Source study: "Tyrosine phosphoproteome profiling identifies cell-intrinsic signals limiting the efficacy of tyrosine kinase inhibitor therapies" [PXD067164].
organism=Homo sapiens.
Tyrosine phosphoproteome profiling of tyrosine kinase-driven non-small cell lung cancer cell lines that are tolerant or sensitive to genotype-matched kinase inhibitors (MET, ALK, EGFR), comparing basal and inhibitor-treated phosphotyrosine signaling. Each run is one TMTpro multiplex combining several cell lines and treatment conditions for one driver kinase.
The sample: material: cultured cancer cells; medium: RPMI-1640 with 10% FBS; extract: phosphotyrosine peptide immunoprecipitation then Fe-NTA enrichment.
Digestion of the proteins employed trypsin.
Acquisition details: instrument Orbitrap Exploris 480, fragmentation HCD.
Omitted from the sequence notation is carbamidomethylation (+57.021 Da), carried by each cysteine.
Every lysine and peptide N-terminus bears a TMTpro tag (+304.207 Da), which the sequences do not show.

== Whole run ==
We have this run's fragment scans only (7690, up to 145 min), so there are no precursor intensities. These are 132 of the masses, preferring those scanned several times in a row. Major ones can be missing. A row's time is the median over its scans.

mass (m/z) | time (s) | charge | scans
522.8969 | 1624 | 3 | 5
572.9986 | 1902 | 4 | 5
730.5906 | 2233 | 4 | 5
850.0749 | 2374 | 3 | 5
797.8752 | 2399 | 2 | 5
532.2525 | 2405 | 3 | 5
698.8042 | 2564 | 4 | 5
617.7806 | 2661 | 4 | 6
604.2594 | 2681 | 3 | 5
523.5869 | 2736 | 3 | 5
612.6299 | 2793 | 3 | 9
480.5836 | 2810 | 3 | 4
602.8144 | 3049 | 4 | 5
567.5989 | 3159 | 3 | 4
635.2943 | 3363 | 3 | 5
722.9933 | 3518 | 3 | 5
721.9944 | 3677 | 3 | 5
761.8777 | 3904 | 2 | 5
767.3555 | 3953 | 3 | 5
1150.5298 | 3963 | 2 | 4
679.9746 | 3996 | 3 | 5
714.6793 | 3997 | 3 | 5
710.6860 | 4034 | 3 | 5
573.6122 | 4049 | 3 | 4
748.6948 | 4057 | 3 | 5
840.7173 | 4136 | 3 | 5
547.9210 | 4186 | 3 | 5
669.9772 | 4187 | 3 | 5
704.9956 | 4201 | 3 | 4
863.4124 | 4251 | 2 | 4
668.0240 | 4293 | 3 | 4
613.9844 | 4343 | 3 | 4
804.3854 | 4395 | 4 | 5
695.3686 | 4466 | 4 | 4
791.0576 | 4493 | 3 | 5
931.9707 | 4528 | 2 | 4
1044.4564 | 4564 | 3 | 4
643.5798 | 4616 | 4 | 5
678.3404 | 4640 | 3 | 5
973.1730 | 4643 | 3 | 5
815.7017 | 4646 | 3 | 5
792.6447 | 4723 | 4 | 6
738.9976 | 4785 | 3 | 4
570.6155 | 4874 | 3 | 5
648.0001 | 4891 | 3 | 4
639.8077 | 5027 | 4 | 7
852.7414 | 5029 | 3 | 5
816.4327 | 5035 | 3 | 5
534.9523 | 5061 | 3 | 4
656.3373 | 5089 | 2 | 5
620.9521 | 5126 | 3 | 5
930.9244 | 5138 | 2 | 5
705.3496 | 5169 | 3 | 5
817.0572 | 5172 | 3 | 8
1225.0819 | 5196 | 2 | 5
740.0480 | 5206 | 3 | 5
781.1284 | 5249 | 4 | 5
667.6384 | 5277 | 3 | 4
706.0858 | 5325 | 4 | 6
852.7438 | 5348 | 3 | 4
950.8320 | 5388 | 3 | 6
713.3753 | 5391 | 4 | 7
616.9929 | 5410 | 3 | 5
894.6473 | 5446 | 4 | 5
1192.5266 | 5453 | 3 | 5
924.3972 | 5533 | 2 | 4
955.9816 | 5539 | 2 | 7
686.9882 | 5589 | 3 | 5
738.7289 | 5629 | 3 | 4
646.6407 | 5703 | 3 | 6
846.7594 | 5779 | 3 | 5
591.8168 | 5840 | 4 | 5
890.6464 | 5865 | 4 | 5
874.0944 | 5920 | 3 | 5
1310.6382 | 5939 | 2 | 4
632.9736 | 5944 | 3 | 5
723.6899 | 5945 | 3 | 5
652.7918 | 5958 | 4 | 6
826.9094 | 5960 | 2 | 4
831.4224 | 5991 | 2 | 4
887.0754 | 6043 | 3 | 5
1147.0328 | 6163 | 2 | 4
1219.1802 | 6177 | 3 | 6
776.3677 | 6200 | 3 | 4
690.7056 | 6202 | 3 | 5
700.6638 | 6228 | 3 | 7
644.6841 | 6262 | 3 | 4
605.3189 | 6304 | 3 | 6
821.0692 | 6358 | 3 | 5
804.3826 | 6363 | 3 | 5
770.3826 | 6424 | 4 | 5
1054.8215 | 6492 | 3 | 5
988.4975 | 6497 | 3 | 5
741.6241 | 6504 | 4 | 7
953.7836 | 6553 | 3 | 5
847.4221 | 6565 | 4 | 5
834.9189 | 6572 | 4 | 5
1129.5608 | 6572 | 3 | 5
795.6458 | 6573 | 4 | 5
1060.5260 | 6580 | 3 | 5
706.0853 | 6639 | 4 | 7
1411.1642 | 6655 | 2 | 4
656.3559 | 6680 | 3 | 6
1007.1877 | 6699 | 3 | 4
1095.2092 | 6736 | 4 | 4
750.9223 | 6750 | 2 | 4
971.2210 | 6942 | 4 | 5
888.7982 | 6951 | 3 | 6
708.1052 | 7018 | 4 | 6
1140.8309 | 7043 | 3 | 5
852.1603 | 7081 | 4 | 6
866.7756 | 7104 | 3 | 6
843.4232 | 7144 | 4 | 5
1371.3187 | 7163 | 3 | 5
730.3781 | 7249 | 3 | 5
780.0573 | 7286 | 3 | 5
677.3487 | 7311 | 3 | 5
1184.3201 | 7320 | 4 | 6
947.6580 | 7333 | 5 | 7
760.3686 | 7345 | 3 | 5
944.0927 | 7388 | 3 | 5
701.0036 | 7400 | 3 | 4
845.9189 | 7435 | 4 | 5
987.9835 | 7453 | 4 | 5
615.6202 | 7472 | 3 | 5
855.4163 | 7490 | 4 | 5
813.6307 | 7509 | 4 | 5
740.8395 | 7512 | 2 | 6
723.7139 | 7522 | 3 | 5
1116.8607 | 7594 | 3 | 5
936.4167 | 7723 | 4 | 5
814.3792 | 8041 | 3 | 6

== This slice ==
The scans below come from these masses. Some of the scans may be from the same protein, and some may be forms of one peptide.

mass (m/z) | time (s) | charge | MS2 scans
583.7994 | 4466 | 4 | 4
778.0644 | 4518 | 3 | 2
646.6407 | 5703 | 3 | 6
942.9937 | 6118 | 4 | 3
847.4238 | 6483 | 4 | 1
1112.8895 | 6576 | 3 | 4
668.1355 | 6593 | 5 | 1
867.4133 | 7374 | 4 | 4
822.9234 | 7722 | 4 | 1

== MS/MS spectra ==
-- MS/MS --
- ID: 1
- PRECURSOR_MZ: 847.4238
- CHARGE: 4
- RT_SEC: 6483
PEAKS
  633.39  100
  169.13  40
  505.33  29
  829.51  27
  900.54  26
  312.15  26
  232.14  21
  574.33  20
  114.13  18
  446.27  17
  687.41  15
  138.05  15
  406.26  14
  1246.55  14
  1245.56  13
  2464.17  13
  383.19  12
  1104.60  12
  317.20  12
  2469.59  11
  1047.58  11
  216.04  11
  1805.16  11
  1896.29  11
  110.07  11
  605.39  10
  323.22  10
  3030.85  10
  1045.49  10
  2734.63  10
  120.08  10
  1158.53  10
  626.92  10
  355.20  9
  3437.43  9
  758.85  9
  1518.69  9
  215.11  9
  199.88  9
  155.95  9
Fragment ions:
mz,ion
232.14,y2
446.27,y4
574.33,y5
687.41,y6
1158.53,y9
1245.56,y10
1518.69,y13
406.26,b1
505.33,b2
633.39,b3
829.51,b5
900.54,b6
1047.58,b7
1104.60,b8
215.11,y2-NH3
605.39,a3
312.15,PVD internal
383.19,PDGL internal
216.04,imm. Y(ph)
Top candidate: TVQPVAM[Oxidation]GPDGLPVDASSVSNNY[Phospho]IQTLGR
Estimated confidence: 99%
Source protein: Catenin delta-1 (CTNND1, O60716)

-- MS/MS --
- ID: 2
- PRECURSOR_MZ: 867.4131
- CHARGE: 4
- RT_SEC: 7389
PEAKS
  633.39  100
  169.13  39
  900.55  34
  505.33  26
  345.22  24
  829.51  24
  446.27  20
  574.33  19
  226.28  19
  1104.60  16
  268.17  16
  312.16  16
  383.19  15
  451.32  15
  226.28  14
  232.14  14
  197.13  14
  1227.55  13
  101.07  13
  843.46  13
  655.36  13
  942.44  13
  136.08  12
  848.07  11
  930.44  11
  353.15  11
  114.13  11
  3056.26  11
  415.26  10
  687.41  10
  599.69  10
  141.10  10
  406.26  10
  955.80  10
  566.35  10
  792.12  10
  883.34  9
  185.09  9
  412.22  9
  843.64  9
Relative to scan 1, the neutral mass is about 79.96 Da heavier. The peaks in common include scan 1's b3, b5, b6, b8, y2, y4, y5 and y6.
Fragment ions:
mz,ion
232.14,y2
345.22,y3
446.27,y4
574.33,y5
687.41,y6
930.44,y7
406.26,b1
505.33,b2
633.39,b3
829.51,b5
900.55,b6
1104.60,b8
1227.55,y10-H3PO4
169.13,PV-CO internal
197.13,PV internal
268.17,PVA internal
312.16,PVD internal
383.19,PDGL internal
101.07,imm. Q
136.08,imm. Y
Top candidate: TVQPVAM[Oxidation]GPDGLPVDASSVS[Phospho]NNY[Phospho]IQTLGR
Estimated confidence: 80%
Source protein: Catenin delta-1 (CTNND1, O60716), if the peptide is right

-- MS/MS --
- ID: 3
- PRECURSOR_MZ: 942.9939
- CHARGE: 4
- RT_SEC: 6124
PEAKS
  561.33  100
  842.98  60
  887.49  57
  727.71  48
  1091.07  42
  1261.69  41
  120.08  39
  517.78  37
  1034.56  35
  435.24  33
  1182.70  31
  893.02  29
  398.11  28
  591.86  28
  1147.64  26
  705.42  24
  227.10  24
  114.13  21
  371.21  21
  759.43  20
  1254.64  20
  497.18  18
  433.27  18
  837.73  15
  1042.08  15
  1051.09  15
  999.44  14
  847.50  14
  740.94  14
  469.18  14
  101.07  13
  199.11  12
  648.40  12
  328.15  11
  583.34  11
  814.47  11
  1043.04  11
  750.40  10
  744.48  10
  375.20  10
Fragment ions:
mz,ion
744.48,y3
1182.70,y7
591.86,y7^2+
648.40,y8^2+
705.42,y9^2+
740.94,y10^2+
814.47,y11^2+
842.98,y12^2+
1091.07,y16^2+
727.71,y16^3+
1254.64,y19^2+
433.27,b1
561.33,b2
759.43,b4
887.49,b5
1034.56,b6
1147.64,b7
1261.69,b8
583.34,y7-NH3^2+
199.11,PT internal
227.10,PE internal
328.15,PET internal
375.20,FIN internal
398.11,PGY[Phospho] internal
497.18,PGY[Phospho]V internal
101.07,imm. Q
120.08,imm. F
Top candidate: QQPTQFINPETPGY[Phospho]VGFANLPNQVHRK
Estimated confidence: 60%
Lower-ranked matches: QQPTQFINPET[Phospho]PGYVGFANLPNQVHRK - 40%
Same sequence; the site is what is uncertain.
Source protein: Septin-2 (SEPTIN2, Q15019)

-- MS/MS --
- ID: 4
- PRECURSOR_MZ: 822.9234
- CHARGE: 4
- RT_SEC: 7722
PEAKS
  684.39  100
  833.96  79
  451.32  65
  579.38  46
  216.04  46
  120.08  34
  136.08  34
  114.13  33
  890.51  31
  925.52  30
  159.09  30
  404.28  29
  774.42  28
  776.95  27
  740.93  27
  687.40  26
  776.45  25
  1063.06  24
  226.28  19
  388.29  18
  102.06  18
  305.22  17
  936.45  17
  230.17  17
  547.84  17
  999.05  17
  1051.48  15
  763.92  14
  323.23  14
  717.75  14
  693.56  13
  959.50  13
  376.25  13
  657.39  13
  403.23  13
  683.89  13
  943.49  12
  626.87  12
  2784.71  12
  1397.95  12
Fragment ions:
mz,ion
451.32,y1
579.38,y2
936.45,y4
1051.48,y5
547.84,b4^2+
626.87,b6^2+
684.39,b7^2+
740.93,b8^2+
776.45,b9^2+
833.96,b10^2+
890.51,b11^2+
1063.06,b14^2+
102.06,imm. E
136.08,imm. Y
216.04,imm. Y(ph)
305.22,cleaved tag
776.95,b9^2+ 13C
Top candidate: DKEISADLADLSEELDNY[Phospho]QK
Estimated confidence: 99%
Source protein: Neuropilin and tolloid-like protein 2 (NETO2, Q8NC67)

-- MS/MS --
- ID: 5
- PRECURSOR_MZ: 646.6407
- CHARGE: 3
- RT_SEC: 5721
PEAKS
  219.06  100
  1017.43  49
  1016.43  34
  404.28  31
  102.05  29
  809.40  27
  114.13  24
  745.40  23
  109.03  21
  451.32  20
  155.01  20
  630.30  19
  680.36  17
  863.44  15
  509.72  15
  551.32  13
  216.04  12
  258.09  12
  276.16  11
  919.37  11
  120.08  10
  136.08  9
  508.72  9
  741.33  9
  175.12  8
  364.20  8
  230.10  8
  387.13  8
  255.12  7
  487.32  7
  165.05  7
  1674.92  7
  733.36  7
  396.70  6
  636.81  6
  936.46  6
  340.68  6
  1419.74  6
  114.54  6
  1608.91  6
Fragment ions:
mz,ion
175.12,y1
630.30,y4
919.37,y6
1016.43,y7
508.72,y7^2+
404.28,b1
551.32,b2
680.36,b3
809.40,b4
741.33,y5-H2O
487.32,b2-CH4SO
745.40,b4-CH4SO
387.13,PCE internal
102.05,imm. E
136.08,imm. Y
216.04,imm. Y(ph)
Top candidate: VM[Oxidation]EEIPCEIY[Phospho]VR
Estimated confidence: 99%
Source protein: Neuropilin and tolloid-like protein 2 (NETO2, Q8NC67)

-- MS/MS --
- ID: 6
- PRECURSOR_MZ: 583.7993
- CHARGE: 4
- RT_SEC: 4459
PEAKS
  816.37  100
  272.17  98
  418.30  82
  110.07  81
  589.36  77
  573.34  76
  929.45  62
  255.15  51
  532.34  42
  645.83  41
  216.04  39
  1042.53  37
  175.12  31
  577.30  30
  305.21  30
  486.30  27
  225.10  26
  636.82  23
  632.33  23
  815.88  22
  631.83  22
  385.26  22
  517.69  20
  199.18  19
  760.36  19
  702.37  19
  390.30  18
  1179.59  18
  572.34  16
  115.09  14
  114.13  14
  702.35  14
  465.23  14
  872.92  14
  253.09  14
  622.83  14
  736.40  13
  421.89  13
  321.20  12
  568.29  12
Fragment ions:
mz,ion
175.12,y1
272.17,y2
385.26,y3
486.30,y4
573.34,y5
816.37,y6
929.45,y7
465.23,y7^2+
1042.53,y8
1179.59,y9
702.35,y11^2+
418.30,b1
532.34,b2
589.36,b3
577.30,b8^2+
645.83,b9^2+
702.37,b10^2+
255.15,y2-NH3
572.34,b3-NH3
568.29,b8-H2O^2+
636.82,b9-H2O^2+
390.30,a1
225.10,HS internal
253.09,DH internal
110.07,imm. H
216.04,imm. Y(ph)
305.21,cleaved tag
Top candidate: LNGPQDHSHLLY[Phospho]STIPR
Estimated confidence: 99%
Source protein: Catenin delta-1 (CTNND1, O60716)

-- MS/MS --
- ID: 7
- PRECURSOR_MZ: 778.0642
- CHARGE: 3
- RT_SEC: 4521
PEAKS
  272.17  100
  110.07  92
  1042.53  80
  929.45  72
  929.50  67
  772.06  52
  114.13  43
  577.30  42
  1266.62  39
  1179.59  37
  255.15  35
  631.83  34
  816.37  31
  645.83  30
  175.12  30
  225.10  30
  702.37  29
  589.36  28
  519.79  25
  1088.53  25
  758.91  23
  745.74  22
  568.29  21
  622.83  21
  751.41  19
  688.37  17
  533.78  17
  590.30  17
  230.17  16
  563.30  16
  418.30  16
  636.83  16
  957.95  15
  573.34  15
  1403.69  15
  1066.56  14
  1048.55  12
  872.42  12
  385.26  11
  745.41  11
Same neutral mass as scan 6, in a different charge state. Recurring here: that scan's y1, y2, y3, y5, y6, y7, y8 and y9.
Fragment ions:
mz,ion
175.12,y1
272.17,y2
385.26,y3
573.34,y5
816.37,y6
929.45,y7
1042.53,y8
1179.59,y9
590.30,y9^2+
1266.62,y10
1403.69,y11
872.42,y14^2+
957.95,y16^2+
418.30,b1
589.36,b3
929.50,b6
1066.56,b7
533.78,b7^2+
577.30,b8^2+
645.83,b9^2+
702.37,b10^2+
758.91,b11^2+
255.15,y2-NH3
1048.55,b7-H2O
568.29,b8-H2O^2+
636.83,b9-H2O^2+
745.41,p-H3PO4^3+
772.06,p-H2O^3+
225.10,HS internal
110.07,imm. H
745.74,p-H3PO4^3+ 13C
Top candidate: LNGPQDHSHLLY[Phospho]STIPR
Estimated confidence: 99%
Source protein: Catenin delta-1 (CTNND1, O60716)

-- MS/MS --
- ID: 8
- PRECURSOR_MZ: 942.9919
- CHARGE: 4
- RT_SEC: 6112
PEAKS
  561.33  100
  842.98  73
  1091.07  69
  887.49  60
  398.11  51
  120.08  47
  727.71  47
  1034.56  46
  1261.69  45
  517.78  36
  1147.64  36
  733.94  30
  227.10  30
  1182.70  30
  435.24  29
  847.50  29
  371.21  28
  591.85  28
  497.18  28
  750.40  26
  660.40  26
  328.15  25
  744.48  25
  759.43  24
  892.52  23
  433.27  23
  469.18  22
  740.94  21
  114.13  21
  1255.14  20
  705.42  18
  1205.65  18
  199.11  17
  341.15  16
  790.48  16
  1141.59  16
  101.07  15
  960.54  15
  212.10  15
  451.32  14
Fragment ions:
mz,ion
451.32,y1
744.48,y3
1182.70,y7
591.85,y7^2+
705.42,y9^2+
740.94,y10^2+
842.98,y12^2+
892.52,y13^2+
1091.07,y16^2+
727.71,y16^3+
1141.59,y17^2+
433.27,b1
561.33,b2
759.43,b4
887.49,b5
1034.56,b6
1147.64,b7
1261.69,b8
199.11,PT internal
212.10,NP internal
227.10,PE internal
328.15,PET internal
341.15,NPE internal
398.11,PGY[Phospho] internal
497.18,PGY[Phospho]V internal
101.07,imm. Q
120.08,imm. F
Top candidate: QQPTQFINPETPGY[Phospho]VGFANLPNQVHRK
Estimated confidence: 85%
Lower-ranked matches: QQPTQFINPET[Phospho]PGYVGFANLPNQVHRK - 15%
Same sequence; the site is what is uncertain.
Source protein: Septin-2 (SEPTIN2, Q15019)

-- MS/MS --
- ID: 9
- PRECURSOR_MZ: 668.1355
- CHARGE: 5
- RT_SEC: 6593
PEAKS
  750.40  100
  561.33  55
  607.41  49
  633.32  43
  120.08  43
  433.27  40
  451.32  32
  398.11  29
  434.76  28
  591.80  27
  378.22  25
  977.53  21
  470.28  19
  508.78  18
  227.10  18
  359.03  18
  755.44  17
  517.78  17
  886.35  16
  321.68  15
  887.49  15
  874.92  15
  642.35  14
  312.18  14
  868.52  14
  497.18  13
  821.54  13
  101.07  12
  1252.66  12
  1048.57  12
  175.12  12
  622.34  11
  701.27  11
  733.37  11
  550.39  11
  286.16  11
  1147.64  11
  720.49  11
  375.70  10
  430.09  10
Against scan 8, the neutral mass is about 432.30 Da lighter. Recurring here: that scan's b1, b2, b5 and b7. Shifted by that mass, divided by the ion's charge: that scan's y3 to 312.18 (y2 here), y7 to 750.40 (y6 here), y7^2+ to 375.70 (y6^2+ here), y16^2+ to 874.92 (y15^2+ here).
Fragment ions:
mz,ion
175.12,y1
312.18,y2
750.40,y6
375.70,y6^2+
977.53,y8
1048.57,y9
1252.66,y11
874.92,y15^2+
433.27,b1
561.33,b2
887.49,b5
1147.64,b7
733.37,y6-NH3
227.10,PE internal
398.11,PGY[Phospho] internal
497.18,PGY[Phospho]V internal
701.27,PGY[Phospho]VGF internal
101.07,imm. Q
120.08,imm. F
Top candidate: QQPTQFINPETPGY[Phospho]VGFANLPNQVHR
Estimated confidence: 90%
Source protein: Septin-2 (SEPTIN2, Q15019)

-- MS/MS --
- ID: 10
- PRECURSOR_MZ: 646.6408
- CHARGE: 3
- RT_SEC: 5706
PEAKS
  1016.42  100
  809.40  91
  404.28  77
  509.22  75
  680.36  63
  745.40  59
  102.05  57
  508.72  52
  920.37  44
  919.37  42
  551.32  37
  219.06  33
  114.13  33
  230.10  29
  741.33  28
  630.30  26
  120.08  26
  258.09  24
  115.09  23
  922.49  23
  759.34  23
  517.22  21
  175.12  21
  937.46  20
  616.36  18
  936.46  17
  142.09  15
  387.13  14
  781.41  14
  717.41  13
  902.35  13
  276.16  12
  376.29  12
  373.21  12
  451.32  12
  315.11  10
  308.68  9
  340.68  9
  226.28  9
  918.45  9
The same precursor as scan 5 and at about the same time. Recurring here: scan 5's b2, b3, b4, y1, y4, y6, y7 and y7^2+.
Fragment ions:
mz,ion
175.12,y1
517.22,y3
630.30,y4
759.34,y5
919.37,y6
1016.42,y7
508.72,y7^2+
404.28,b1
551.32,b2
680.36,b3
809.40,b4
922.49,b5
741.33,y5-H2O
902.35,y6-NH3
616.36,b3-CH4SO
745.40,b4-CH4SO
376.29,a1
781.41,a4
230.10,PC-CO internal
258.09,PC internal
387.13,PCE internal
102.05,imm. E
920.37,y6 13C
Top candidate: VM[Oxidation]EEIPCEIY[Phospho]VR
Estimated confidence: 99%
Source protein: Neuropilin and tolloid-like protein 2 (NETO2, Q8NC67)

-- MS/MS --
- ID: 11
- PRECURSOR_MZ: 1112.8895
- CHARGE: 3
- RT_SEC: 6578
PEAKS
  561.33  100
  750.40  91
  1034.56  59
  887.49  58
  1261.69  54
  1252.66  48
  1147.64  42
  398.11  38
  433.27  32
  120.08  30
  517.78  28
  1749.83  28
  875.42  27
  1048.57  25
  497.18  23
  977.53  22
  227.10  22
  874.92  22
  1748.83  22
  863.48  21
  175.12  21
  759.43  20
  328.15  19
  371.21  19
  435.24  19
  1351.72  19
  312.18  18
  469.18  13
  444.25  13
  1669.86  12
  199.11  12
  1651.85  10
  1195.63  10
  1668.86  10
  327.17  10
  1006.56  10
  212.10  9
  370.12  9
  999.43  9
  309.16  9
The same neutral mass as scan 9, at another charge and at about the same time. Recurring here: that scan's b7, y1, y2, y6, y8, y9, y11 and y15^2+.
Fragment ions:
mz,ion
175.12,y1
312.18,y2
750.40,y6
863.48,y7
977.53,y8
1048.57,y9
1195.63,y10
1252.66,y11
1351.72,y12
1748.83,y15
874.92,y15^2+
433.27,b1
561.33,b2
759.43,b4
887.49,b5
1034.56,b6
1147.64,b7
1261.69,b8
1668.86,b12-NH3
1006.56,a6
199.11,PT internal
212.10,NP internal
227.10,PE internal
309.16,QPT-H2O internal
327.17,QPT internal
328.15,PET internal
398.11,PGY[Phospho] internal
497.18,PGY[Phospho]V internal
120.08,imm. F
875.42,y15^2+ 13C
1669.86,b12-NH3 13C
1749.83,y15 13C
Top candidate: QQPTQFINPETPGY[Phospho]VGFANLPNQVHR
Estimated confidence: 90%
Lower-ranked matches: QQPTQFINPET[Phospho]PGYVGFANLPNQVHR - 10%
Same sequence; the site is what is uncertain.
Source protein: Septin-2 (SEPTIN2, Q15019)

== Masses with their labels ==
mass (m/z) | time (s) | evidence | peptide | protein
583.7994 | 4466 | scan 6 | LNGPQDHSHLLY[Phospho]STIPR | CTNND1
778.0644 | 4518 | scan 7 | LNGPQDHSHLLY[Phospho]STIPR | CTNND1
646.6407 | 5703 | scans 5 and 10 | VM[Oxidation]EEIPCEIY[Phospho]VR | NETO2
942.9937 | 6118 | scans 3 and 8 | QQPTQFINPETPGY[Phospho]VGFANLPNQVHRK (site uncertain) | SEPTIN2
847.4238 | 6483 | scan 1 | TVQPVAM[Oxidation]GPDGLPVDASSVSNNY[Phospho]IQTLGR | CTNND1
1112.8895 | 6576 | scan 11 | QQPTQFINPETPGY[Phospho]VGFANLPNQVHR (site uncertain) | SEPTIN2
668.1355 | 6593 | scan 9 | QQPTQFINPETPGY[Phospho]VGFANLPNQVHR | SEPTIN2
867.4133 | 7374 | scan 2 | TVQPVAM[Oxidation]GPDGLPVDASSVS[Phospho]NNY[Phospho]IQTLGR (uncertain) | CTNND1, if the peptide is right
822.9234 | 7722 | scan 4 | DKEISADLADLSEELDNY[Phospho]QK | NETO2

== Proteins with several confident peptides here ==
- Scans 1, 6 and 7: 2 peptides of Catenin delta-1 (CTNND1, O60716). These scans cover residues 85-101 and 152-180 of its 968 residues. Scan 2 may belong here too.
- Scans 3, 8, 9 and 11: 2 peptides of Septin-2 (SEPTIN2, Q15019). These scans cover residues 4-30 of its 361 residues.
- Scans 4, 5 and 10: 2 peptides of Neuropilin and tolloid-like protein 2 (NETO2, Q8NC67). These scans cover residues 405-424 and 500-511 of its 525 residues.